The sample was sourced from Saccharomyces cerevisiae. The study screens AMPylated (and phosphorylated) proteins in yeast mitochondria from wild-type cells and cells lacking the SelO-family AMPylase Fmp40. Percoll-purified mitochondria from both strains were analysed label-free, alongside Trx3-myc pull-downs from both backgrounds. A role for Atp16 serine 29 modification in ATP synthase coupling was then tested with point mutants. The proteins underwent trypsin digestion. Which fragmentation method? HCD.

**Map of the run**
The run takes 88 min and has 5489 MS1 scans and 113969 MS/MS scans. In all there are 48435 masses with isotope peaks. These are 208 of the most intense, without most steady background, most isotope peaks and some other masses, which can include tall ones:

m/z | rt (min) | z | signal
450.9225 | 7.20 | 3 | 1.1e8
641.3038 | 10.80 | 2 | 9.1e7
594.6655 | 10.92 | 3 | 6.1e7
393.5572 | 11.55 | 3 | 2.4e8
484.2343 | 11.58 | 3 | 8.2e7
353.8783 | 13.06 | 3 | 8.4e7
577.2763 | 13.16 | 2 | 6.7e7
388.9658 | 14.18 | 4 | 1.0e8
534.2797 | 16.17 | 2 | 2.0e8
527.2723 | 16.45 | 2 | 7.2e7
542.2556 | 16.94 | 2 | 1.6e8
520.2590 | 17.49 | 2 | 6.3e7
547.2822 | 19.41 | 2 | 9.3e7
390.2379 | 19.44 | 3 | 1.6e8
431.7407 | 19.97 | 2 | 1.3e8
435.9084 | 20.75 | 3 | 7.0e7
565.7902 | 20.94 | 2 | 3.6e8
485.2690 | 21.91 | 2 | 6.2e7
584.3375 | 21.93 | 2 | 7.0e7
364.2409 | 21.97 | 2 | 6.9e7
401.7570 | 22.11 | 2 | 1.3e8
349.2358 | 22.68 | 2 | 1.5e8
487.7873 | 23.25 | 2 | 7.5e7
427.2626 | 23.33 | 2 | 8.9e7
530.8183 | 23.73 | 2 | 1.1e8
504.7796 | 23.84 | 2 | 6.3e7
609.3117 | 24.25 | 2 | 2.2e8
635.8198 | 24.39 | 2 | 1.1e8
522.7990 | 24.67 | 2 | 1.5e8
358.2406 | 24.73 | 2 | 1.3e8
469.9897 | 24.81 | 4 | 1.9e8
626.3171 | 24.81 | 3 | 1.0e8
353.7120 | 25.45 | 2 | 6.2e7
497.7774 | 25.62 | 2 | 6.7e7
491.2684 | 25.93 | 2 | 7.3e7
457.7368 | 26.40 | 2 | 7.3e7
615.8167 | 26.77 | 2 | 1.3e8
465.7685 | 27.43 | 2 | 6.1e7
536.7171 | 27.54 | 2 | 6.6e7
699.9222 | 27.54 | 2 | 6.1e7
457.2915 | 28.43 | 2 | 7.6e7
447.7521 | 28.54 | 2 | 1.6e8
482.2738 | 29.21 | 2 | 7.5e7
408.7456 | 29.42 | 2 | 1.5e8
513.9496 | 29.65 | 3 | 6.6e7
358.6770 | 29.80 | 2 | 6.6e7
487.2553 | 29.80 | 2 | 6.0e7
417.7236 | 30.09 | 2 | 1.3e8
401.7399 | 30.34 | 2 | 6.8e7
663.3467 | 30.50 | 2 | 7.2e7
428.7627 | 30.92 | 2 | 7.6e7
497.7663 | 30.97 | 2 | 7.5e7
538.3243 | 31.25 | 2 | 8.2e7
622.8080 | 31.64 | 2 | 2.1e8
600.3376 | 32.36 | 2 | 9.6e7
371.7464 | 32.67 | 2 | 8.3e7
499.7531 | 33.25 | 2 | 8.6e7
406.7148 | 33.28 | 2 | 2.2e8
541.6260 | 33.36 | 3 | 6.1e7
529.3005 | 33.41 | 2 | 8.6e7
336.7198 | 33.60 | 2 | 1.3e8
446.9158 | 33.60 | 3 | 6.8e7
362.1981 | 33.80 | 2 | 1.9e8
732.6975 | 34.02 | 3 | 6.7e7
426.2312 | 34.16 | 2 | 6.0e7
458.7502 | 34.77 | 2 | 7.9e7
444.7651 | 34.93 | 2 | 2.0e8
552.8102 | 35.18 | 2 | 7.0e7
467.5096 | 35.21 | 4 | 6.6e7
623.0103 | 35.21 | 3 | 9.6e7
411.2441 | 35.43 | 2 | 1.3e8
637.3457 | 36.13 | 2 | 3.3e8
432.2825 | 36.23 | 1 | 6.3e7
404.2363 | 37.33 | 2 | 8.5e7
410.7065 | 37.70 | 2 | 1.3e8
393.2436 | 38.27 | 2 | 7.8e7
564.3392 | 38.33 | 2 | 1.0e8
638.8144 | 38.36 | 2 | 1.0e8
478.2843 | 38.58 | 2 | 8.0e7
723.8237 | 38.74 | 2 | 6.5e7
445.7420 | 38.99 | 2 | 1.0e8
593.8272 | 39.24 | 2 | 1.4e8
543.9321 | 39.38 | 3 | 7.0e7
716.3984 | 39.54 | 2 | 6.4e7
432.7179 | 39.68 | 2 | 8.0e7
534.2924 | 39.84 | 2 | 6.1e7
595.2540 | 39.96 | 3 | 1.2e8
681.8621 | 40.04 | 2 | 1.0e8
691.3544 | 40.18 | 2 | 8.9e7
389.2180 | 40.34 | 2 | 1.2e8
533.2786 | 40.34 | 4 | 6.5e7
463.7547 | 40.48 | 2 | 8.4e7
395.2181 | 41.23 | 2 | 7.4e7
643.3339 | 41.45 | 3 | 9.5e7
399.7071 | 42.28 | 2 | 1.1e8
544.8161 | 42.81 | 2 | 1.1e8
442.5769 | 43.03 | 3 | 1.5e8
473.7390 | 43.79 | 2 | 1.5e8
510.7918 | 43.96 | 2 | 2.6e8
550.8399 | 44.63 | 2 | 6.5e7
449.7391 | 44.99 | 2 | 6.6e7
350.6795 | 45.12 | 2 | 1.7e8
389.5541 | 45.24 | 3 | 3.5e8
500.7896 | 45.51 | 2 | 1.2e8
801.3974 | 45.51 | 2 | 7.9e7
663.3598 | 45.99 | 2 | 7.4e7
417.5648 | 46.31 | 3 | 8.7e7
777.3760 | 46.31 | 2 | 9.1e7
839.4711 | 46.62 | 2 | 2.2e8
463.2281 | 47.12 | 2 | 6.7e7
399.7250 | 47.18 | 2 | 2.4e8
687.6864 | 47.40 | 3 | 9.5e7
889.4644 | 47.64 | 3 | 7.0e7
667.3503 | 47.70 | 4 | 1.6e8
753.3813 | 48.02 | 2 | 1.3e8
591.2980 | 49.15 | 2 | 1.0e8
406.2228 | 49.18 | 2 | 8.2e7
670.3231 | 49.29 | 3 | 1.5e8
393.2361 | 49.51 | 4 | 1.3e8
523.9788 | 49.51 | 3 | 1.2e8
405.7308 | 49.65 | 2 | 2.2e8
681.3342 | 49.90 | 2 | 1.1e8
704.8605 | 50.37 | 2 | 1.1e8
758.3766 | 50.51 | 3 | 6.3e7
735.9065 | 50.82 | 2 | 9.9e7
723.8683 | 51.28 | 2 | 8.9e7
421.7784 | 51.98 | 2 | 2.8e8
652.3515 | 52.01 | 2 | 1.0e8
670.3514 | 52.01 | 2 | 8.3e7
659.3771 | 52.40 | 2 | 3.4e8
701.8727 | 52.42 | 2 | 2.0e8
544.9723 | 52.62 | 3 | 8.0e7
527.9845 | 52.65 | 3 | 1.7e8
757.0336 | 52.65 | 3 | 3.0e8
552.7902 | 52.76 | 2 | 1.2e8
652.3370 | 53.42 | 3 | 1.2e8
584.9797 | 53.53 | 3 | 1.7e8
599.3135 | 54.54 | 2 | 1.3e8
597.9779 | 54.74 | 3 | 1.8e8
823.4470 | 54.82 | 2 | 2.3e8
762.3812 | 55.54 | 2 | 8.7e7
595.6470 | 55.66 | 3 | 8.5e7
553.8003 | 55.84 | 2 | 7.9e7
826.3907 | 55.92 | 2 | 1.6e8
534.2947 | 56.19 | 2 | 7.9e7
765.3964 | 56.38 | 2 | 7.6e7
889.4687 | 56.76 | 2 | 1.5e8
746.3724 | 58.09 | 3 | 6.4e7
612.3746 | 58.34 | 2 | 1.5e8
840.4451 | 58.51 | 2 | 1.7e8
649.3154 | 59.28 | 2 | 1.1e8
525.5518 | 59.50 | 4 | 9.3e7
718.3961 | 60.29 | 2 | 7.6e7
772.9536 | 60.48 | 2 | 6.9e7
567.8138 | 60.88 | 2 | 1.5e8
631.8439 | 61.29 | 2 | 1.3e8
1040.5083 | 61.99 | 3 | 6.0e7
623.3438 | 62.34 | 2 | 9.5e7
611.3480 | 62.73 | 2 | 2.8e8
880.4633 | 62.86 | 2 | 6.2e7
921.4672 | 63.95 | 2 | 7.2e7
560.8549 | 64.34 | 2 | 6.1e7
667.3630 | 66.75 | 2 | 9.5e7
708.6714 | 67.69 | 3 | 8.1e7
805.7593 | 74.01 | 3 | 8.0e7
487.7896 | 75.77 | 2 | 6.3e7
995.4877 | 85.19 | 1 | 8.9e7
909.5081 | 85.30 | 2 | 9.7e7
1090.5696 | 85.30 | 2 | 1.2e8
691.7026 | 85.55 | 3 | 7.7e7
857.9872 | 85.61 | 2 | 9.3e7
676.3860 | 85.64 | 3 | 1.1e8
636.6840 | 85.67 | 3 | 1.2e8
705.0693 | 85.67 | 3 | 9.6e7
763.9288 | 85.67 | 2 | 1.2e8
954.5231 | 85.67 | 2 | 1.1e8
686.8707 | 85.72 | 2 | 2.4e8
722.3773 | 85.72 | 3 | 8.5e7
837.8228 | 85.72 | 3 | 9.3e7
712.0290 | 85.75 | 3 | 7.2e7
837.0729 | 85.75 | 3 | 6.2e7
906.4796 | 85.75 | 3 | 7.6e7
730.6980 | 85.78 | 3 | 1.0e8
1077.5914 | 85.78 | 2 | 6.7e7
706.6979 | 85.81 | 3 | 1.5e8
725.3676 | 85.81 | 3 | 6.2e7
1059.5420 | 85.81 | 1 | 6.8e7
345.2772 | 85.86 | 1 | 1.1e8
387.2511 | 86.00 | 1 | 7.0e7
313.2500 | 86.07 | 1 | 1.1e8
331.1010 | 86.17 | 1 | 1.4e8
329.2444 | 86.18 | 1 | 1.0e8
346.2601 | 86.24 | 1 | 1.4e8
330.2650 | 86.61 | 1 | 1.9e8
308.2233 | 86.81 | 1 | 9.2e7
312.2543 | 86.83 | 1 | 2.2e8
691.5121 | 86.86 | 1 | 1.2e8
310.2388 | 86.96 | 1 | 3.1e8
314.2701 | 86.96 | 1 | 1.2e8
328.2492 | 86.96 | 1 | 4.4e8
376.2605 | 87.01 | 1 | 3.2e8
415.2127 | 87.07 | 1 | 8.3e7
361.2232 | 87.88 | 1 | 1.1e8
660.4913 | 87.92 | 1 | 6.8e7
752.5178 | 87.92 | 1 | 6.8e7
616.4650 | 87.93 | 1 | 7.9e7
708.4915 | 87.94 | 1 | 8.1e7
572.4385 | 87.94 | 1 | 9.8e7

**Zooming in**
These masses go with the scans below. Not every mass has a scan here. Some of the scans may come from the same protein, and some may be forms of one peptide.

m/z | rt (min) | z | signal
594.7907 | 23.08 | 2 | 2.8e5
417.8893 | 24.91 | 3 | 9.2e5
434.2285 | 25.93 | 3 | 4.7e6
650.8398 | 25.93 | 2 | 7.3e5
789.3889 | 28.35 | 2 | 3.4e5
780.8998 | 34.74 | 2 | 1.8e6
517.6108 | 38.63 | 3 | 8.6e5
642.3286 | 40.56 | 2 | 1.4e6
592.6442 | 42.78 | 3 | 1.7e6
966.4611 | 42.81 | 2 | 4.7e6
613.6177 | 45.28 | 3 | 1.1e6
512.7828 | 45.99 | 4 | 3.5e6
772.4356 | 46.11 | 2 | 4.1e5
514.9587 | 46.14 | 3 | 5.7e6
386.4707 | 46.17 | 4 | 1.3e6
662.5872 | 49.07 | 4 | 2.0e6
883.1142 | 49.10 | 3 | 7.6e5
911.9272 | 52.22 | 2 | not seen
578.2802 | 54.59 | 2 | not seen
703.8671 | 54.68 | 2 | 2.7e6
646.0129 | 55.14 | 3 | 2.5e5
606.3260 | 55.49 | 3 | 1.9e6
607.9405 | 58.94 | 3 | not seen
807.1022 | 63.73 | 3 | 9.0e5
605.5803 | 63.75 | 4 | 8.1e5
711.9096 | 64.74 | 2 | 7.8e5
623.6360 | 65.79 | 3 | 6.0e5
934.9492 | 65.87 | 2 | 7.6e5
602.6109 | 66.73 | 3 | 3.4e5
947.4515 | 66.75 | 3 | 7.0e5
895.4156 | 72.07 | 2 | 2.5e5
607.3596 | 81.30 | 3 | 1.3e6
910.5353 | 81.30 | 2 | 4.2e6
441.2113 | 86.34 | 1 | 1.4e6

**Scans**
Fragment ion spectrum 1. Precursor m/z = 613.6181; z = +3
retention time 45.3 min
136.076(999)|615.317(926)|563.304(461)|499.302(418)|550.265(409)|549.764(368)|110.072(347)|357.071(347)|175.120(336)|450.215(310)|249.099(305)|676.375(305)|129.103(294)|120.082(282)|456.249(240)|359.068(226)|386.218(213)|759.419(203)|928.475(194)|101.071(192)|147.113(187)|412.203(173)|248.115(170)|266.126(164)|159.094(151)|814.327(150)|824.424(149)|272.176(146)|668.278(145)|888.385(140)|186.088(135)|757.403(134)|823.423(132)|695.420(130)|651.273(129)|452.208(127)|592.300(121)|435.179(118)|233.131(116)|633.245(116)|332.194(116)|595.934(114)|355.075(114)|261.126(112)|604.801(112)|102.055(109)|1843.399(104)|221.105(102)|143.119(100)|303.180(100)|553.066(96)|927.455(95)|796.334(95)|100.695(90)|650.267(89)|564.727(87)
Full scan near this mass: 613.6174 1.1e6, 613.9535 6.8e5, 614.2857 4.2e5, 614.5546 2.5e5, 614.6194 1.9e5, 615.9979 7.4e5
ID: QHWESYGQM(+15.99)LLM(+15.99)QR 99%
Annotation:
mz,ion
101.071,a1
102.055,imm(E)
110.072,imm(H)
136.076,imm(Y)
159.094,imm(W)
175.120,y1
248.115,b2-H2O
249.099,b2-NH3
266.126,b2
303.180,y2
386.218,y3-CH4SO
435.179,b3-NH3
450.215,y3
452.208,b3
499.302,y4-CH4SO
563.304,y4
650.267,b5-H2O
668.278,b5
676.375,y5
759.419,y6-CH4SO
814.327,b6-NH3
823.423,y6
888.385,b7

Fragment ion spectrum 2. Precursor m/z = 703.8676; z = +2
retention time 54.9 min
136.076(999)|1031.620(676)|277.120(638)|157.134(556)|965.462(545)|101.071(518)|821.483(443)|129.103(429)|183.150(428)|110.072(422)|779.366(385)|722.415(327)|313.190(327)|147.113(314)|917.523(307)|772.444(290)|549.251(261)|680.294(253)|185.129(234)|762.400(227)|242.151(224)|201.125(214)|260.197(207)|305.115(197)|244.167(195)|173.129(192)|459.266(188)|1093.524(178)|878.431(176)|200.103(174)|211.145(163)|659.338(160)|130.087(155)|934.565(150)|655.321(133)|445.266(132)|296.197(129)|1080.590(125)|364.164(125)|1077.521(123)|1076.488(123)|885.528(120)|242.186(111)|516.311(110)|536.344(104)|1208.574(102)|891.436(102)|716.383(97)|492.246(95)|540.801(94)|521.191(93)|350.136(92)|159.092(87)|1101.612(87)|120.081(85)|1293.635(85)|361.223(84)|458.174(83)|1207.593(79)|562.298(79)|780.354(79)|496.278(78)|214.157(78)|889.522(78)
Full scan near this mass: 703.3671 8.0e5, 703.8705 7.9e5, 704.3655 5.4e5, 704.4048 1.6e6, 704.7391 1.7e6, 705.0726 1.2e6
ID: LSLQSVVMGSEEK 99%
Annotation:
mz,ion
101.071,imm(Q)
129.103,y1-H2O
130.087,y1-NH3
147.113,y1
173.129,a2
201.125,b2
296.197,b3-H2O
549.251,y5
680.294,y6
779.366,y7
878.431,y8
965.462,y9
1076.488,y10-NH3
1093.524,y10
1293.635,y12

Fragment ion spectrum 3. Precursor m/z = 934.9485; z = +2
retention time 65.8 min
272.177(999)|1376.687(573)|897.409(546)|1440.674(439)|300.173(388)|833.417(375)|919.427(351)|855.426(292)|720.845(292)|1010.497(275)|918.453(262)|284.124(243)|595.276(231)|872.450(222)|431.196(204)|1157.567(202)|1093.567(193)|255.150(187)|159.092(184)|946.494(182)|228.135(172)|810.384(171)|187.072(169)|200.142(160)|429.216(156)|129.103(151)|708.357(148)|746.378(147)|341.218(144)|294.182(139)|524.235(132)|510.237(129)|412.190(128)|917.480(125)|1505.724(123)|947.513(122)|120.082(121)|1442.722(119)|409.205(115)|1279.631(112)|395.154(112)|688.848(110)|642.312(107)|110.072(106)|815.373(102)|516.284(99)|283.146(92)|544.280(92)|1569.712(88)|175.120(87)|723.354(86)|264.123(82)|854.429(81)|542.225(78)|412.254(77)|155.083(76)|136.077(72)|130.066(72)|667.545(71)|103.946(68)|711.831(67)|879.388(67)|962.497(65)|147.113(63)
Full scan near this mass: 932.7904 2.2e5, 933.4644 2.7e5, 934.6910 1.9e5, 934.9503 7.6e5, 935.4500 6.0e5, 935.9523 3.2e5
ID: WIEPGEFLSSNVTSM(+15.99)R 99%
Annotation:
mz,ion
120.082,imm(F)
159.092,imm(W)
175.120,y1
272.177,a2
284.124,internal EPG
300.173,b2
429.216,b3
431.196,internal PGEF
510.237,y4
544.280,internal PGEFL
688.848,y13-CH4SO(2+)
720.845,y13(2+)
723.354,y6
746.378,y7-CH4SO
810.384,y7
833.417,y8-CH4SO
897.409,y8
946.494,y9-CH4SO
1010.497,y9
1093.567,y10-CH4SO
1157.567,y10
1279.631,y12-CH4SO
1376.687,y13-CH4SO
1440.674,y13
1505.724,y14-CH4SO
1569.712,y14

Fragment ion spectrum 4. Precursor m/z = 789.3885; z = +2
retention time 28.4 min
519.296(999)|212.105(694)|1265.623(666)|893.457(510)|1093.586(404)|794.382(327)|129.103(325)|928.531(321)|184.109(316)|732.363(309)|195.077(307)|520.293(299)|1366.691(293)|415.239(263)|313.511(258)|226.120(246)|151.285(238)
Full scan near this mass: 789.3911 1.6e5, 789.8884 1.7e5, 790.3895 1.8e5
ID: NPTGN(+0.98)TVVM(+15.99)QPQFK 98%
Annotation:
mz,ion
129.103,y1-H2O
184.109,a2
195.077,b2-NH3
212.105,b2
226.120,internal QP
519.296,y4
732.363,y13(2+)
794.382,y6
893.457,y7
928.531,y8-CH4SO
1093.586,y9
1265.623,y11
1366.691,y12

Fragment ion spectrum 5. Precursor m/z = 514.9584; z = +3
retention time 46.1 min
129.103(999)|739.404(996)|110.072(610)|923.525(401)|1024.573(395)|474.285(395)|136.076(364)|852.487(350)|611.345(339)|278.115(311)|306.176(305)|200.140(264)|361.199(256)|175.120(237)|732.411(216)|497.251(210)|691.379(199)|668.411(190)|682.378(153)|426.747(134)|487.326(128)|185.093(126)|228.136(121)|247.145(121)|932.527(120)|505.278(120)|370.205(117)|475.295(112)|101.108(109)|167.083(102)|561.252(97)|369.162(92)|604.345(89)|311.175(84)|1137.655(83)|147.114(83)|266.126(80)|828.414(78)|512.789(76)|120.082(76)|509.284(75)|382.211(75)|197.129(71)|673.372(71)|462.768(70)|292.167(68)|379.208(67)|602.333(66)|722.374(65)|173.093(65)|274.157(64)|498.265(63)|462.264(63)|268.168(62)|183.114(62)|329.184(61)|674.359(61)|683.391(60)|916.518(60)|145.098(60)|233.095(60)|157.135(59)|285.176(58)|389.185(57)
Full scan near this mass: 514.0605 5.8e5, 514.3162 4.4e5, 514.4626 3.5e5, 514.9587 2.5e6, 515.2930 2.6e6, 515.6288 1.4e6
ID: KYNLTAIGAHIWR 99%
Annotation:
mz,ion
101.108,a1
110.072,imm(H)
136.076,imm(Y)
145.098,internal TA-CO
173.093,internal TA
175.120,y1
200.140,internal NL-CO
228.136,internal NL
266.126,internal GAH
274.157,b2-H2O
278.115,internal YN
292.167,b2
306.176,y4(2+)
311.175,internal NLT-H2O
329.184,internal NLT
361.199,y2
370.205,y6(2+)
379.208,internal IGAH
389.185,b3-NH3
426.747,y7(2+)
462.264,y8(2+)
462.768,y8(2+) 13C
474.285,y3
509.284,prec-NH3(3+)
512.789,y9(2+)
602.333,b5-H2O
611.345,y4
673.372,b6-H2O
674.359,b6-NH3
682.378,y5
691.379,b6
722.374,y6-NH3
739.404,y6
852.487,y7
923.525,y8
932.527,b9
1024.573,y9
1137.655,y10

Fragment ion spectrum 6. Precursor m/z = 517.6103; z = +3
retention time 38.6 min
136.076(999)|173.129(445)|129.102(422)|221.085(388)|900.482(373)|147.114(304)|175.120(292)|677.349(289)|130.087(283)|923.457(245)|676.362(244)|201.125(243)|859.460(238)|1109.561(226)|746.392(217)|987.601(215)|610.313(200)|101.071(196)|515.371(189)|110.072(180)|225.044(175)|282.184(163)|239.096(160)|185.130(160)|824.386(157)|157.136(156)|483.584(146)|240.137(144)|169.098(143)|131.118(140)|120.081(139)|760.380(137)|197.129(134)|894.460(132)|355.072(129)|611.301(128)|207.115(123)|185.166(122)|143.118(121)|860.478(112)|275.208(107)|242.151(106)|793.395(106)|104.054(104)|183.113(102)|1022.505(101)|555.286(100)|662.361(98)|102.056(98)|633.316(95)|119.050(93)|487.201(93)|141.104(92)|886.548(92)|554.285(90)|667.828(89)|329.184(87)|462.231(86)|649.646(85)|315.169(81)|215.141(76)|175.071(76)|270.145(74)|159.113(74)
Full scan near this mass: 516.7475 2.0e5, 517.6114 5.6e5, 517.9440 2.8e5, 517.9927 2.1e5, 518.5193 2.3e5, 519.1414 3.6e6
Against scan 2, the neutral mass is about 144.09 Da heavier. The peaks in common include that scan's b2 and y1. Shifted by that mass: scan 2's y6 to 824.386 (y7 here), y7 to 923.457 (y8 here), y8 to 1022.505 (y9 here), y9 to 1109.561 (y10 here).
ID: LSLQSVVM(+15.99)GSEEKK 99%
Annotation:
mz,ion
101.071,imm(Q)
102.056,imm(E)
104.054,imm(M)
129.102,y1-H2O
130.087,y1-NH3
147.114,y1
173.129,a2
183.113,b2-H2O
201.125,b2
275.208,y2
315.169,internal QSV
329.184,internal SLQ
462.231,y8(2+)
555.286,y10(2+)
610.313,y11-H2O(2+)
677.349,y6
824.386,y7
859.460,y8-CH4SO
923.457,y8
1022.505,y9
1109.561,y10

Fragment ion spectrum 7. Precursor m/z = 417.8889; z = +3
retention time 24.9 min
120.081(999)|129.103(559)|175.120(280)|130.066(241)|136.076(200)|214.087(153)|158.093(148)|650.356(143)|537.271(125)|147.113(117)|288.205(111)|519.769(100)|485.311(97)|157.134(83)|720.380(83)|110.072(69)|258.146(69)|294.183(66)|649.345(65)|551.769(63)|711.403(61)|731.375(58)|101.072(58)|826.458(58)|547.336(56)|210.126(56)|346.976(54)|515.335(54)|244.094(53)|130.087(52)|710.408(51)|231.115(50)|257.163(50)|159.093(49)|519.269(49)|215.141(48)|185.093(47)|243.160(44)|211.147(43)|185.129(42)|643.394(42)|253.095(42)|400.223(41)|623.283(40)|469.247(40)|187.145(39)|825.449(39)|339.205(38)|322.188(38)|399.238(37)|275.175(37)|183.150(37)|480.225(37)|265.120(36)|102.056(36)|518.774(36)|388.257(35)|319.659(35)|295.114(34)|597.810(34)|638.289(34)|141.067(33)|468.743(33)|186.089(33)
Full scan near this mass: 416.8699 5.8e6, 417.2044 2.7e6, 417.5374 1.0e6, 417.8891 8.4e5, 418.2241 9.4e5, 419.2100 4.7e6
ID: VDHQWTPLQK 90%
Annotation:
mz,ion
101.072,imm(Q)
110.072,imm(H)
129.103,y1-H2O
130.087,y1-NH3
147.113,y1
159.093,imm(W)
243.160,y4(2+)
257.163,y2-H2O
258.146,y2-NH3
275.175,y2
388.257,y3
480.225,b4
485.311,y4

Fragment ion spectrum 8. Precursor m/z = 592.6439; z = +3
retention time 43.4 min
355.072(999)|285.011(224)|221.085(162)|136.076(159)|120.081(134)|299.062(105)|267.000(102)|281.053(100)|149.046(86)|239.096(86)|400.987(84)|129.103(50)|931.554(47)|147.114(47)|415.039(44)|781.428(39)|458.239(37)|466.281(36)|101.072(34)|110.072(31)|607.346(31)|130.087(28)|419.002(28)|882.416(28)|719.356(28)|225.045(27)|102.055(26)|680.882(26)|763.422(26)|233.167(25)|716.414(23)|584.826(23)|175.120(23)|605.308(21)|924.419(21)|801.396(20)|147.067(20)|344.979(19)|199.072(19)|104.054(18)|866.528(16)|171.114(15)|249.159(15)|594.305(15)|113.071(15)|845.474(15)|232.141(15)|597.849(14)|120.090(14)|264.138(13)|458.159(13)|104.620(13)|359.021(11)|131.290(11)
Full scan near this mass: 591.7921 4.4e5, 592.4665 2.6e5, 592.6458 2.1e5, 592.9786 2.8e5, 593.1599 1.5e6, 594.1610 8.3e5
ID: RPLPETSIYNFPEGR 99%
Annotation:
mz,ion
102.055,imm(E)
120.081,imm(F)
136.076,imm(Y)
175.120,y1
232.141,y2
458.239,y4
605.308,y5
719.356,y6
763.422,b7-H2O
781.428,b7
801.396,b14(2+)
882.416,y7

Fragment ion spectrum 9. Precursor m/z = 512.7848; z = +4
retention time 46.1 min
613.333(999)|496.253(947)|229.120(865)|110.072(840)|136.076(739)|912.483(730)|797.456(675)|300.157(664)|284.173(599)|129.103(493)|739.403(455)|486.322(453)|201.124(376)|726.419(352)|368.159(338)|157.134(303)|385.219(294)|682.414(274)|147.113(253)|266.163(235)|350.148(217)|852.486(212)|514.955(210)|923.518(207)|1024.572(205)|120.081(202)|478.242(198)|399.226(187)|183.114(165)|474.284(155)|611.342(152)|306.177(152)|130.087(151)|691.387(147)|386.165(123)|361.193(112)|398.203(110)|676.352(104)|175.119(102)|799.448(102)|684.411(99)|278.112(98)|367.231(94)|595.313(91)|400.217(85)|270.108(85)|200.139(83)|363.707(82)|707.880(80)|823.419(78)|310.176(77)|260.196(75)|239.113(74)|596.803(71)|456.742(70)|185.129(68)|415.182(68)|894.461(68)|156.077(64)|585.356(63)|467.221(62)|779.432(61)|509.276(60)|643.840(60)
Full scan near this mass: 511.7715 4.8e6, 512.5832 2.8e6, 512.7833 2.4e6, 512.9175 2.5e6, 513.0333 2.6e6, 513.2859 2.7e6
Compared with scan 5, this peptide measures about 505.26 Da heavier. The peaks in common include scan 5's y2, y3, y4, y4(2+), y6, y7, y8 and y9.
ID: Q(+0.98)FTKKYNLTAIGAHIWR 60%; alternatively QFTKKYN(+0.98)LTAIGAHIWR 25%
Annotation (first sequence):
mz,ion
110.072,imm(H)
120.081,imm(F)
136.076,imm(Y)
175.119,y1
306.177,y4(2+)
361.193,y2
400.217,internal NLTA
474.284,y3
514.955,y13(3+)
611.342,y4
707.880,y12(2+)
739.403,y6
852.486,y7
923.518,y8
1024.572,y9

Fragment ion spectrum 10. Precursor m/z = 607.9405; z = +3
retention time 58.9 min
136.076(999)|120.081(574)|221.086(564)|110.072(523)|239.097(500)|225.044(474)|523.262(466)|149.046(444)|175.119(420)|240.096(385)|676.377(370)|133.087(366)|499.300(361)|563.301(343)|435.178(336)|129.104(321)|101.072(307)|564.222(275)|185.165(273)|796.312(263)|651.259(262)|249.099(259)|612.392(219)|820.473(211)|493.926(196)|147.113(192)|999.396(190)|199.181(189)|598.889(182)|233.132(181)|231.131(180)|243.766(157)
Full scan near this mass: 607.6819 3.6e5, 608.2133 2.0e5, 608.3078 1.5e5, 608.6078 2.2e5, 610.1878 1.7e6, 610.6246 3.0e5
Compared with scan 1, the neutral mass is about 17.03 Da lighter. Shared peaks include that scan's y1, y4 and y5. Shifted by that mass: that scan's b2 to 249.099, b3 to 435.178, b5 to 651.259.
ID: (-17.03)-QHWESYGQM(+15.99)LLM(+15.99)QR 99%
Annotation:
mz,ion
101.072,imm(Q)
110.072,imm(H)
136.076,imm(Y)
175.119,y1
249.099,b2
435.178,b3
499.300,y4-CH4SO
563.301,y4
564.222,b4
651.259,b5
676.377,y5
796.312,b6-H2O
999.396,b8

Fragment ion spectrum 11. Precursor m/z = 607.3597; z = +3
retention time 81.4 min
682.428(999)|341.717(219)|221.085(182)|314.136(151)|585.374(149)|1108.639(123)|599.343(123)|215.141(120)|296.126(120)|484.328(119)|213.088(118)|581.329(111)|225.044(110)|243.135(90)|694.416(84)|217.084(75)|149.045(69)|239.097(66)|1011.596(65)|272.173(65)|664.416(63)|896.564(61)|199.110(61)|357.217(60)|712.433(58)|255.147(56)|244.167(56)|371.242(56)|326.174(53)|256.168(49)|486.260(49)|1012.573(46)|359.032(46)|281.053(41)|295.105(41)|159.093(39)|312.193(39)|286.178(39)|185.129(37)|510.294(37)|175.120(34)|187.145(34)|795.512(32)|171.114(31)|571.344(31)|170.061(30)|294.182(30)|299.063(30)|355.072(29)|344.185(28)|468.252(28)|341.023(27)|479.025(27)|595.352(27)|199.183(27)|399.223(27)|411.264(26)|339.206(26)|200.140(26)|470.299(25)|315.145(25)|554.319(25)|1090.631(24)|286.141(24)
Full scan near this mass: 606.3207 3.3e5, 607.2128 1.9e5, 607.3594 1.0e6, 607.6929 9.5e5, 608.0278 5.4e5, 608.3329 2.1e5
ID: LETLAAIPDTLPTLVPR 99%
Annotation:
mz,ion
171.114,internal PT-CO
175.120,y1
185.129,internal LA
199.110,internal PT
213.088,internal PD
215.141,a2
217.084,internal DT
243.135,b2
255.147,y2-NH3
256.168,internal LAA
272.173,y2
286.178,internal TLA
294.182,internal TLP-H2O
296.126,internal PDT-H2O
312.193,internal TLP
314.136,internal PDT
326.174,b3-H2O
341.717,y6(2+)
344.185,b3
357.217,internal TLAA
371.242,y3
411.264,internal PTLV
484.328,y4
510.294,b5-H2O
571.344,a6
581.329,b6-H2O
585.374,y5
599.343,b6
664.416,y6-H2O
682.428,y6
694.416,b7-H2O
712.433,b7
795.512,y7
896.564,y8
1011.596,y9
1090.631,y10-H2O
1108.639,y10

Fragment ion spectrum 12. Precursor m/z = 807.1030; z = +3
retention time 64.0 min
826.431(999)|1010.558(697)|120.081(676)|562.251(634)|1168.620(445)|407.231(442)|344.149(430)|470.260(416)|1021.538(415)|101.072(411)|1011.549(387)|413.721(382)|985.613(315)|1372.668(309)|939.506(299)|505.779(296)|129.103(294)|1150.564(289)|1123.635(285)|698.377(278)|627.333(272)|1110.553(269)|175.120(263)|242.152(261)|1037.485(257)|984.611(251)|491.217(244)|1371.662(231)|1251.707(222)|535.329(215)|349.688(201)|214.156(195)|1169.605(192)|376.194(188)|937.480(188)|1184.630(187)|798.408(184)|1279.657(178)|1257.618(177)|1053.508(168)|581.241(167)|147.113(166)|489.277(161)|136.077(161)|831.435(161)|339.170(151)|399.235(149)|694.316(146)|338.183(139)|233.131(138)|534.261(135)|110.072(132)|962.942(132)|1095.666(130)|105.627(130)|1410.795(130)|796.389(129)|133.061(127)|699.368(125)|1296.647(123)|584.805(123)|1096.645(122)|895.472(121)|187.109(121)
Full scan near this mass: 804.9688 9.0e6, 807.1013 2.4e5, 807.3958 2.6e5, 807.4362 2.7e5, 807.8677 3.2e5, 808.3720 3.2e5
ID: RLEPMAQLAIQFGNDSIKPYK 99%
Annotation:
mz,ion
101.072,imm(Q)
120.081,imm(F)
129.103,y1-H2O
136.077,imm(Y)
147.113,y1
214.156,internal QL-CO
242.152,internal QL
349.688,b6(2+)
399.235,b3
407.231,y3
413.721,b7(2+)
470.260,b8(2+)
505.779,b9(2+)
535.329,y4
584.805,y10(2+)
627.333,b5
698.377,b6
826.431,b7
939.506,b8
1010.558,b9
1021.538,y9
1123.635,b10
1168.620,y10
1251.707,b11
1279.657,y11-NH3
1296.647,y11

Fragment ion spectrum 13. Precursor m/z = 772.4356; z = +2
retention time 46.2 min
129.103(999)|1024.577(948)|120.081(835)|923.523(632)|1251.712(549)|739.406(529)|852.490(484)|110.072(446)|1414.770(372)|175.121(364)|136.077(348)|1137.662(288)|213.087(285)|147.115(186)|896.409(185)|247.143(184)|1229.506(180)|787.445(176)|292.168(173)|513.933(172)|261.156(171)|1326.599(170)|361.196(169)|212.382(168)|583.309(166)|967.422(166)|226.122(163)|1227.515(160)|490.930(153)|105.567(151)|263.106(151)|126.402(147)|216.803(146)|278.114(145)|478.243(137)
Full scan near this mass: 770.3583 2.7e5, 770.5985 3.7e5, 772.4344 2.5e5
ID: KYNLTAIGAHIWR with an M+1 precursor 99%
Annotation:
mz,ion
110.072,imm(H)
136.077,imm(Y)
175.121,y1
278.114,internal YN
292.168,b2
739.406,y6
787.445,b7-NH3
852.490,y7
923.523,y8
1024.577,y9
1137.662,y10
1251.712,y11
1414.770,y12

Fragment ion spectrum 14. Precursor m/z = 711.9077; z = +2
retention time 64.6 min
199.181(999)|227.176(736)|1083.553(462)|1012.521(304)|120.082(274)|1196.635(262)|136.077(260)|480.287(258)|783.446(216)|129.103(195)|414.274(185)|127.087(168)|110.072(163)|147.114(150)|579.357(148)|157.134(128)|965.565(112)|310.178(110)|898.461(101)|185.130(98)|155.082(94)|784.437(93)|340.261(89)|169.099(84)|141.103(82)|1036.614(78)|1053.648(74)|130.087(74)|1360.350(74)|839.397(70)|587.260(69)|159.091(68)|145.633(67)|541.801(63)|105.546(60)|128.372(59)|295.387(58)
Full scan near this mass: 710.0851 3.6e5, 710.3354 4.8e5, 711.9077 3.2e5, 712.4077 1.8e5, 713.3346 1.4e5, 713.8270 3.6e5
ID: LIIANDGFVGLYK 99%
Annotation:
mz,ion
120.082,imm(F)
129.103,y1-H2O
130.087,y1-NH3
136.077,imm(Y)
147.114,y1
157.134,internal IA-CO
185.130,internal IA
199.181,a2
227.176,b2
310.178,y2
340.261,b3
480.287,y4
579.357,y5
783.446,y7
898.461,y8
1012.521,y9
1083.553,y10
1196.635,y11

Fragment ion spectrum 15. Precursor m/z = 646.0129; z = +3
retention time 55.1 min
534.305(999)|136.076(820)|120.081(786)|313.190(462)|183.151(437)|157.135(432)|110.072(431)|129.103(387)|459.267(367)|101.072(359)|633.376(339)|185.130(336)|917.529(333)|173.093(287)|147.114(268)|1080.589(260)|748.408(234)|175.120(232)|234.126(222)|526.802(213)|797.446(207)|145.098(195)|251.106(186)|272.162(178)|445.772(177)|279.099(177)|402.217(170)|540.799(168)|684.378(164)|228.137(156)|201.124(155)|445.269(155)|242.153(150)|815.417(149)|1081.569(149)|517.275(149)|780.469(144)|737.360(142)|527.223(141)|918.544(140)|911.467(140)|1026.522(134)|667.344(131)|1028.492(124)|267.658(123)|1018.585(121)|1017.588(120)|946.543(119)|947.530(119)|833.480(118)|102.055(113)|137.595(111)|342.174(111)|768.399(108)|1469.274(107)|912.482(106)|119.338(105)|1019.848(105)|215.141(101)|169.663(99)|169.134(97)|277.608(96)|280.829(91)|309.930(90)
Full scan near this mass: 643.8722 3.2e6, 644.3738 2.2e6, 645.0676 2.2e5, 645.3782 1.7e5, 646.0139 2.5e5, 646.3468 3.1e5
ID: LNNVKDIIDYDVPVYR 99%
Annotation:
mz,ion
136.076,imm(Y)
175.120,y1
228.137,b2
267.658,y4(2+)
342.174,b3
459.267,internal VPVY
517.275,y4-NH3
534.305,y4
633.376,y5
667.344,b6-NH3
684.378,b6
748.408,y6
797.446,b7
911.467,y7

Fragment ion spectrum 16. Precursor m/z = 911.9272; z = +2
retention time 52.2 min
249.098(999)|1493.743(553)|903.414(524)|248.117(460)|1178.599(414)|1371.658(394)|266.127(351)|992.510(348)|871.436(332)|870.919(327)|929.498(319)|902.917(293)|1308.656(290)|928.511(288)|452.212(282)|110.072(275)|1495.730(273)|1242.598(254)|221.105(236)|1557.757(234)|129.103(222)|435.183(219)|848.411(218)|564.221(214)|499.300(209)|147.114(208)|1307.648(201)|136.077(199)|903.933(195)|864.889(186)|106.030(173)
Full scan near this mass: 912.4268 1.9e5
ID: QHWESYGQMLLM(+15.99)QR 55%; alternatively QHWESYGQM(+15.99)LLMQR 30%
Annotation (first sequence):
mz,ion
110.072,imm(H)
136.077,imm(Y)
248.117,b2-H2O
249.098,b2-NH3
266.127,b2
435.183,b3-NH3
452.212,b3
499.300,y4-CH4SO
564.221,b4-NH3
902.917,prec-H2O(2+)
903.414,prec-NH3(2+)
928.511,y8-CH4SO
992.510,y8
1242.598,y10
1307.648,y11-CH4SO
1308.656,y11-CH4SO 13C
1371.658,y11
1493.743,y12-CH4SO
1557.757,y12

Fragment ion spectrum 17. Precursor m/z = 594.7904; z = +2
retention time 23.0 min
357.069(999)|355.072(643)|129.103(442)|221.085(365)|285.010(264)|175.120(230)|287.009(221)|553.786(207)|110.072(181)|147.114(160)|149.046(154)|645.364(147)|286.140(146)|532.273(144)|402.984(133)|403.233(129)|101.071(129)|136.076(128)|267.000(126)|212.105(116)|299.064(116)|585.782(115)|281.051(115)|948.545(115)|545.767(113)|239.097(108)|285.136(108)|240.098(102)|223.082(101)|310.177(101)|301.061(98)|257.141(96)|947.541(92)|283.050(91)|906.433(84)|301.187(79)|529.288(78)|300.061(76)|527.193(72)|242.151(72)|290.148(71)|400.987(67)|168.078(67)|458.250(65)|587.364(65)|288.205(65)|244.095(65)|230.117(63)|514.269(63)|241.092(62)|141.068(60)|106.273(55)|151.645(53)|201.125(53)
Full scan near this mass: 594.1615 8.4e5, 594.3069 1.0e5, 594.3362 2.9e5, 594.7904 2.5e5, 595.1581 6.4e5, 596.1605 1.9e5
ID: QGPNM(+15.99)LEIDR 99%
Annotation:
mz,ion
101.071,a1
168.078,b2-H2O
175.120,y1
290.148,y2
403.233,y3
514.269,y4-H2O
527.193,b5-NH3
532.273,y4
585.782,prec-H2O(2+)
645.364,y5
906.433,y7

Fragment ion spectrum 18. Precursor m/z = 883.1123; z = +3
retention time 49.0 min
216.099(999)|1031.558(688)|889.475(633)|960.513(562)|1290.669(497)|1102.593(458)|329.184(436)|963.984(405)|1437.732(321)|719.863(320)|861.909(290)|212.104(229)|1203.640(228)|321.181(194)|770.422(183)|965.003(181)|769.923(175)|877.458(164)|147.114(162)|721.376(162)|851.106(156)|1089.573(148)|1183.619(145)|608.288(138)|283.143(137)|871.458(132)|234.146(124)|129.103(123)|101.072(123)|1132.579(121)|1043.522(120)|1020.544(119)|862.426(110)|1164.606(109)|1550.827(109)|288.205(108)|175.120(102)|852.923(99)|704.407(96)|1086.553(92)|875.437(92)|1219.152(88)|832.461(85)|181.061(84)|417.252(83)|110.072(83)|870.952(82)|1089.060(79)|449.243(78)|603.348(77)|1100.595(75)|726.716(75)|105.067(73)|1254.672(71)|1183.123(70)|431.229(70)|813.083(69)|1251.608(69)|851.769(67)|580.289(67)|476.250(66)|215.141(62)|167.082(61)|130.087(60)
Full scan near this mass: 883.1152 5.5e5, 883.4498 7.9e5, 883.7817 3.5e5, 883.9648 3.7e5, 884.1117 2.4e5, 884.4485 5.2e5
ID: PNATSHIWSDFTTRPSSLSIQSSK 99%
Annotation:
mz,ion
101.072,imm(Q)
110.072,imm(H)
129.103,y1-H2O
130.087,y1-NH3
147.114,y1
212.104,b2
234.146,y2
283.143,b3
321.181,y3
329.184,internal SIQ
431.229,y4-H2O
449.243,y4
580.289,a6
608.288,b6
721.376,b7
769.923,y14(2+)
770.422,y14(2+) 13C
832.461,y8-NH3
862.426,y16-NH3(2+)
870.952,y16(2+)
871.458,y16(2+) 13C
877.458,prec-NH3(3+)
963.984,y17(2+)
1020.544,y18(2+)
1043.522,b19(2+)
1089.060,y19(2+)
1132.579,y20(2+)
1183.123,y21(2+)
1183.619,y21(2+) 13C

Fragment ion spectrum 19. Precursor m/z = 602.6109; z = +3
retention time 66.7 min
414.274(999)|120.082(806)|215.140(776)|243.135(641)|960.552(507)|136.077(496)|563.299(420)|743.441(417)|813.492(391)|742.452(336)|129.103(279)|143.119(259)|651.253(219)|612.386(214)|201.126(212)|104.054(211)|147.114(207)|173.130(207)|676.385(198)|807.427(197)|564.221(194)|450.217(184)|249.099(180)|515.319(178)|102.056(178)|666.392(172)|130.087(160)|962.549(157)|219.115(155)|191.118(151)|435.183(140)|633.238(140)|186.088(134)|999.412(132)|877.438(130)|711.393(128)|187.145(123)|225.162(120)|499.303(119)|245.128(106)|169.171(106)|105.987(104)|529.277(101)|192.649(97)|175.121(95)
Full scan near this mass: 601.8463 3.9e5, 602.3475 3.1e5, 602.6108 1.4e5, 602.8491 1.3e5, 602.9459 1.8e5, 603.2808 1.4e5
Compared with scan 10, this peptide measures about 15.99 Da lighter. The peaks in common include scan 10's b2, b3, b4, b5, b8, y1, y4 and y5.
ID: (-17.03)-QHWESYGQMLLM(+15.99)QR 99%
Annotation:
mz,ion
102.056,imm(E)
104.054,imm(M)
136.077,imm(Y)
175.121,y1
249.099,b2
435.183,b3
450.217,y3
499.303,y4-CH4SO
563.299,y4
564.221,b4
612.386,y5-CH4SO
633.238,b5-H2O
651.253,b5
676.385,y5
807.427,y6
999.412,b8

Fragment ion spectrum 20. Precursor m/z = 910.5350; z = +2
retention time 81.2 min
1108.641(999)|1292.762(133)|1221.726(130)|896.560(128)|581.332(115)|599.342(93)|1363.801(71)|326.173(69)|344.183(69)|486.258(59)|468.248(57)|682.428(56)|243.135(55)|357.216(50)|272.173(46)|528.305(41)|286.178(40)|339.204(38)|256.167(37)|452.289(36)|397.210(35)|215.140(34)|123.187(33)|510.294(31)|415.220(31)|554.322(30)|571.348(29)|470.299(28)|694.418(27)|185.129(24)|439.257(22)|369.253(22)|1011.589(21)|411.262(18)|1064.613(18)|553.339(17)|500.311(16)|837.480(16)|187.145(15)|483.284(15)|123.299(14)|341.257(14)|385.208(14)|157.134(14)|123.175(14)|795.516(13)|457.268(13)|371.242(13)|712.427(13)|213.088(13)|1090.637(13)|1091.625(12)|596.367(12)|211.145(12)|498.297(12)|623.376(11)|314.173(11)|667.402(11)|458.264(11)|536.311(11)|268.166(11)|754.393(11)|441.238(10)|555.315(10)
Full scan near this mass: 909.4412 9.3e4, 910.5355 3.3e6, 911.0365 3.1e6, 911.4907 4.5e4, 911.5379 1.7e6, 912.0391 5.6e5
Same neutral mass as scan 11, in a different charge state and at about the same time. Recurring here: that scan's b7, y2, y3, y6, y7, y8, y9 and y10.
ID: LETLAAIPDTLPTLVPR 99%
Annotation:
mz,ion
157.134,internal LA-CO
185.129,internal LA
211.145,internal IP
213.088,internal PD
215.140,a2
243.135,b2
256.167,internal LAA
268.166,internal TLA-H2O
272.173,y2
286.178,internal TLA
326.173,b3-H2O
344.183,b3
357.216,internal TLAA
369.253,internal LAAI
371.242,y3
397.210,internal AIPD
411.262,internal PTLV
415.220,internal ETLA
439.257,b4-H2O
457.268,b4
500.311,a5
510.294,b5-H2O
528.305,b5
571.348,a6
581.332,b6-H2O
599.342,b6
682.428,y6
694.418,b7-H2O
712.427,b7
795.516,y7
896.560,y8
1011.589,y9
1090.637,y10-H2O
1108.641,y10
1221.726,y11
1292.762,y12
1363.801,y13

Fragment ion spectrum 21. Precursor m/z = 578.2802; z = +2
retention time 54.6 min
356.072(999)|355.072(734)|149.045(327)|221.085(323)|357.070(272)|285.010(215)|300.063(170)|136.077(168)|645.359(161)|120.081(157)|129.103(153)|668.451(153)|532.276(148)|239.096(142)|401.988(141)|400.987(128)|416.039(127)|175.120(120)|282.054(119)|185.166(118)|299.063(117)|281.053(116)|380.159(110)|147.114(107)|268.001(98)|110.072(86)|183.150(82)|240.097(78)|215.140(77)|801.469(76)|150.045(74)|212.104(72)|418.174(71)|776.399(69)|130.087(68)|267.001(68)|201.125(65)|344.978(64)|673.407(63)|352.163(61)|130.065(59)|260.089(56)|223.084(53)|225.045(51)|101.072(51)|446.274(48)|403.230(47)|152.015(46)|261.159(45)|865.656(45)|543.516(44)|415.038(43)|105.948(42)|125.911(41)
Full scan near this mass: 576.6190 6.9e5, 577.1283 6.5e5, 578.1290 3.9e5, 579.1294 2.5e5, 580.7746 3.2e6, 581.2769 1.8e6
Relative to scan 17, this peptide measures about 33.02 Da lighter. Shared peaks include that scan's y1, y3, y4 and y5.
ID: (-17.03)-QGPNMLEIDR 90%
Annotation:
mz,ion
101.072,imm(Q)
175.120,y1
352.163,a4
380.159,b4
403.230,y3
532.276,y4
645.359,y5
776.399,y6

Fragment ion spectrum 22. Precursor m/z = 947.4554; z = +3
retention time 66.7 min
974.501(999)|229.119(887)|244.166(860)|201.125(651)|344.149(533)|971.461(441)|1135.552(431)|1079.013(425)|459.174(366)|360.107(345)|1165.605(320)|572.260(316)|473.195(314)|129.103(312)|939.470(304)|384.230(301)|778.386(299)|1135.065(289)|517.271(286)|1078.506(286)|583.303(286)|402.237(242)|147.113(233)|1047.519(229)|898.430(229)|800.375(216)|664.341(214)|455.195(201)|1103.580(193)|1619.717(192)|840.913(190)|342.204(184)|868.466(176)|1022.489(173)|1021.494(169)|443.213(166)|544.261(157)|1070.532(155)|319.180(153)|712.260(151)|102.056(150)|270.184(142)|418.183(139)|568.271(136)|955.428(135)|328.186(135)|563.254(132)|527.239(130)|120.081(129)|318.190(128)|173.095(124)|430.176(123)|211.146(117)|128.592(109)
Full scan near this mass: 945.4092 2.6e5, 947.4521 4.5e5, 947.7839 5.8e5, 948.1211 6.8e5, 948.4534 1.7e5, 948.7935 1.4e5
ID: VEDDLLDVFNSSM(+15.99)EQKPVNFN(+0.98)GTPK 98%
Annotation:
mz,ion
102.056,imm(E)
120.081,imm(F)
129.103,y1-H2O
147.113,y1
201.125,a2
229.119,b2
244.166,y2
328.186,y3-NH3
342.204,internal DLL
344.149,b3
360.107,internal EDD
384.230,y4-H2O
402.237,y4
459.174,b4
473.195,internal EDDL
517.271,y5
572.260,b5
664.341,y6
778.386,y7
800.375,b7
840.913,y15(2+)
971.461,y17(2+)
974.501,y9
1078.506,y19(2+)
1079.013,y19(2+) 13C
1135.065,y20(2+)

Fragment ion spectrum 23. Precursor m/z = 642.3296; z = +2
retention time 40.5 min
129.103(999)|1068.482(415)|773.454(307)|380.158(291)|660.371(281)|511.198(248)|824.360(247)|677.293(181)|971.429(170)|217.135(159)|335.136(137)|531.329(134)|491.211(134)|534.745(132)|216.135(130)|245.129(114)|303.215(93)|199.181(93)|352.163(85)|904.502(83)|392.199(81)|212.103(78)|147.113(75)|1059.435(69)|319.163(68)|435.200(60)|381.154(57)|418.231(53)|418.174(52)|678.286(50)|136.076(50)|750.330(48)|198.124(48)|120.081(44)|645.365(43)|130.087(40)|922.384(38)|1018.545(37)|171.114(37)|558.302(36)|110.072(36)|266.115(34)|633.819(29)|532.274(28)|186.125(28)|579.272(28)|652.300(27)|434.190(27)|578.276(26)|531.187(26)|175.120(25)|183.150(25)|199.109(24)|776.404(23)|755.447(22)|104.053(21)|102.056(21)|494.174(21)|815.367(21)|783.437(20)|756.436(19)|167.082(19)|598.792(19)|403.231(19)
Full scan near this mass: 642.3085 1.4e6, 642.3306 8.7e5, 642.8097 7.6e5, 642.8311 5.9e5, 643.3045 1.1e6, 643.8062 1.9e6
Relative to scan 21, the neutral mass is about 128.10 Da heavier. Recurring here: that scan's b4. Moved by the same mass: that scan's y1 to 303.215 (y2 here), y3 to 531.329 (y4 here), y4 to 660.371 (y5 here), y5 to 773.454 (y6 here), y6 to 904.502 (y7 here).
ID: (-17.03)-QGPNMLEIDRK 99%
Annotation:
mz,ion
102.056,imm(E)
104.053,imm(M)
129.103,y1-H2O
130.087,y1-NH3
147.113,y1
266.115,b3
303.215,y2
352.163,a4
380.158,b4
494.174,b5-NH3
511.198,b5
531.329,y4
558.302,y9(2+)
633.819,prec-NH3(2+)
660.371,y5
755.447,y6-H2O
756.436,y6-NH3
773.454,y6
904.502,y7
1018.545,y8

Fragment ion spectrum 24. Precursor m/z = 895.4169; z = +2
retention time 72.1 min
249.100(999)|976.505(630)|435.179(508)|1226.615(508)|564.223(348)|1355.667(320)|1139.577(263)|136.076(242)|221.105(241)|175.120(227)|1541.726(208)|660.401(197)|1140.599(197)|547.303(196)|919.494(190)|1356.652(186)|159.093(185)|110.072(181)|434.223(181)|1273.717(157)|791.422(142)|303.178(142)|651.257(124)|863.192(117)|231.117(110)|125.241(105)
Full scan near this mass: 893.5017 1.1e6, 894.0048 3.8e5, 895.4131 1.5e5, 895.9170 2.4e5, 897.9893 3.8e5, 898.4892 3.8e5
Against scan 19, this peptide measures about 15.99 Da lighter. Shared peaks include that scan's b2, b3, b4, b5 and y1. Moved by the same mass: scan 19's y3 to 434.223, y4 to 547.303, y5 to 660.401, y6 to 791.422.
ID: (-17.03)-QHWESYGQMLLMQR 99%
Annotation:
mz,ion
110.072,imm(H)
136.076,imm(Y)
159.093,imm(W)
175.120,y1
221.105,a2
249.100,b2
303.178,y2
434.223,y3
435.179,b3
547.303,y4
564.223,b4
651.257,b5
660.401,y5
791.422,y6
919.494,y7
976.505,y8
1139.577,y9
1226.615,y10
1355.667,y11
1541.726,y12

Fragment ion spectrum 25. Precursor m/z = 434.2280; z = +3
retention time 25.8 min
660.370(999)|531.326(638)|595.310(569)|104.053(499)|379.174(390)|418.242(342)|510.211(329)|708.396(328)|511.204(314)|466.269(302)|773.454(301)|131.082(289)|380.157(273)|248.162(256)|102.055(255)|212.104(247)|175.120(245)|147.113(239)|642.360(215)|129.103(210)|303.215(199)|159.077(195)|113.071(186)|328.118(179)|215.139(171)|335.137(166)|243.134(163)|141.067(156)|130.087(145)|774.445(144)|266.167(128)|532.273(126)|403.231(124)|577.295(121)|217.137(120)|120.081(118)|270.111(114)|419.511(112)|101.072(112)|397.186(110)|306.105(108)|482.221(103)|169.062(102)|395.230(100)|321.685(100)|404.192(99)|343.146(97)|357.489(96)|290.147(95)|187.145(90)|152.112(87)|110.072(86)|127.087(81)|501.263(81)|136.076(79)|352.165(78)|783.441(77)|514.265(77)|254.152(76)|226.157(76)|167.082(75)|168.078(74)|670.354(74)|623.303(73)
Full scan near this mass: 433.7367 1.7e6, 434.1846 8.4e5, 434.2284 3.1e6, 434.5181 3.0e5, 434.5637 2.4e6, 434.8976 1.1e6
Compared with scan 23, the neutral mass is about 17.02 Da heavier. Recurring here: that scan's y1, y2, y4, y5 and y6. Shifted by that mass: that scan's b4 to 397.186.
ID: QGPNMLEIDRK 99%
Annotation:
mz,ion
101.072,a1
102.055,imm(E)
104.053,imm(M)
129.103,y1-H2O
130.087,y1-NH3
147.113,y1
152.112,y2(2+)
168.078,b2-H2O
169.062,b2-NH3
212.104,internal PN
215.139,internal LE-CO
243.134,internal LE
266.167,y4(2+)
303.215,y2
321.685,y5-H2O(2+)
343.146,internal PNM
379.174,b4-H2O
380.157,b4-NH3
397.186,b4
418.242,y3
501.263,y8-NH3(2+)
510.211,b5-H2O
511.204,b5-NH3
514.265,internal EIDR
531.326,y4
623.303,b6-H2O
642.360,y5-H2O
660.370,y5
773.454,y6

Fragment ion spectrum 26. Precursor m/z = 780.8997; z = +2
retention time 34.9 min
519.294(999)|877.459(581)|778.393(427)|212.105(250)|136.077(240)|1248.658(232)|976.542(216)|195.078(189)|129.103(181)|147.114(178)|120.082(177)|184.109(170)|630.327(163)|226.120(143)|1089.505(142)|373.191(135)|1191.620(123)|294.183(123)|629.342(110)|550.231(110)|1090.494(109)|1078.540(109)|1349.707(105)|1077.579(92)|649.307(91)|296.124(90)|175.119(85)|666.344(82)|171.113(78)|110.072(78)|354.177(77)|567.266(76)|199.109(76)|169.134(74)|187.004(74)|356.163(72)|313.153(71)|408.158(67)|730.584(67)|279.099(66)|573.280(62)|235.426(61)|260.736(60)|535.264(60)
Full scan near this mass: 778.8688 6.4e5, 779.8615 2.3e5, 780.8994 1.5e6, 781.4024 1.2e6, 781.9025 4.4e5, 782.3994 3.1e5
Against scan 4, the neutral mass is about 16.98 Da lighter. Recurring here: that scan's b2 and y4. Shifted by that mass: that scan's y11 to 1248.658, y12 to 1349.707.
ID: NPTGNTVVMQPQFK 99%
Annotation:
mz,ion
120.082,imm(F)
129.103,y1-H2O
147.114,y1
171.113,internal PT-CO
184.109,a2
195.078,b2-NH3
199.109,internal PT
212.105,b2
226.120,internal QP
294.183,y2
296.124,b3-NH3
313.153,b3
354.177,internal QPQ
373.191,internal PQF
519.294,y4
567.266,b6-H2O
630.327,y5-NH3
666.344,y12-H2O(2+)
778.393,y6
877.459,y7
976.542,y8
1077.579,y9
1191.620,y10
1248.658,y11
1349.707,y12

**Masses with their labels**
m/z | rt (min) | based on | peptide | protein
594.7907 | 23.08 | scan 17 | QGPNM(+15.99)LEIDR | MRPL35
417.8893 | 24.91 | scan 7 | VDHQWTPLQK | FLX1
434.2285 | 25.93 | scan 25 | QGPNMLEIDRK | MRPL35
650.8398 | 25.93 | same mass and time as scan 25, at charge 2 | QGPNMLEIDRK | MRPL35
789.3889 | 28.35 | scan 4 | NPTGN(+0.98)TVVM(+15.99)QPQFK | RSM28
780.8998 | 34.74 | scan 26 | NPTGNTVVMQPQFK | RSM28
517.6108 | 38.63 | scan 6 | LSLQSVVM(+15.99)GSEEKK | RSM28
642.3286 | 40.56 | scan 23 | (-17.03)-QGPNMLEIDRK | MRPL35
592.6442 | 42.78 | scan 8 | RPLPETSIYNFPEGR | AYR1
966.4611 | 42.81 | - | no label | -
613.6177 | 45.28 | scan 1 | QHWESYGQM(+15.99)LLM(+15.99)QR | MRPL35
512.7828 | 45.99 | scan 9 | Q(+0.98)FTKKYNLTAIGAHIWR (uncertain) | MRPL35
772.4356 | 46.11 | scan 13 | KYNLTAIGAHIWR with an M+1 precursor | MRPL35
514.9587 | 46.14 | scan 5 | KYNLTAIGAHIWR | MRPL35
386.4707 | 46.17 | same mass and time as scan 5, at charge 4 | KYNLTAIGAHIWR | MRPL35
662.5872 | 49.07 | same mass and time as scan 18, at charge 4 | PNATSHIWSDFTTRPSSLSIQSSK | MRPL35
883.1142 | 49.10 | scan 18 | PNATSHIWSDFTTRPSSLSIQSSK | MRPL35
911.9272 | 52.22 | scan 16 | QHWESYGQMLLM(+15.99)QR (site uncertain) | MRPL35
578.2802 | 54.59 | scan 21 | (-17.03)-QGPNMLEIDR | MRPL35
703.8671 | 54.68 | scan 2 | LSLQSVVMGSEEK | RSM28
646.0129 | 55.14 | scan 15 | LNNVKDIIDYDVPVYR | MRPL35
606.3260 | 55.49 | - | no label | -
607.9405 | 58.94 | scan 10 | (-17.03)-QHWESYGQM(+15.99)LLM(+15.99)QR | MRPL35
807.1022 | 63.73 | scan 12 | RLEPMAQLAIQFGNDSIKPYK | AYR1
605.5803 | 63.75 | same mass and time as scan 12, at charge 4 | RLEPMAQLAIQFGNDSIKPYK | AYR1
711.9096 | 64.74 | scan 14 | LIIANDGFVGLYK | FLX1
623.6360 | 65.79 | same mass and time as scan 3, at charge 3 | WIEPGEFLSSNVTSM(+15.99)R | MRPL35
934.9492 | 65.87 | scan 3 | WIEPGEFLSSNVTSM(+15.99)R | MRPL35
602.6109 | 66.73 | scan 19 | (-17.03)-QHWESYGQMLLM(+15.99)QR | MRPL35
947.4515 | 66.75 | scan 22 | VEDDLLDVFNSSM(+15.99)EQKPVNFN(+0.98)GTPK | RSM28
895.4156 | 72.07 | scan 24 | (-17.03)-QHWESYGQMLLMQR | MRPL35
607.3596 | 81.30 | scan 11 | LETLAAIPDTLPTLVPR | MRPL35
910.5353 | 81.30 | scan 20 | LETLAAIPDTLPTLVPR | MRPL35
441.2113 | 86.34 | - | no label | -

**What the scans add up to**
- Scans 1, 3, 5, 9, 10, 11, 13, 15, 16, 17, 18, 19, 20, 21, 23, 24 and 25: 9 peptides of Large ribosomal subunit protein mL38 (MRPL35, Q06678). These scans cover residues 15-38, 125-140, 145-175, 191-206, 303-313 and 324-340 of its 367 residues.
- Scans 2, 4, 6, 22 and 26: 4 peptides of Small ribosomal subunit protein mS46 (RSM28, Q03430). These scans cover residues 111-124, 139-163 and 331-344 of its 361 residues.
- Scans 7 and 14: 2 peptides of Mitochondrial FAD carrier protein FLX1 (FLX1, P40464). These scans cover residues 2-11 and 272-284 of its 311 residues.
- Scans 8 and 12: 2 peptides of NADPH-dependent 1-acyldihydroxyacetone phosphate reductase (AYR1, P40471). These scans cover residues 42-62 and 198-212 of its 297 residues.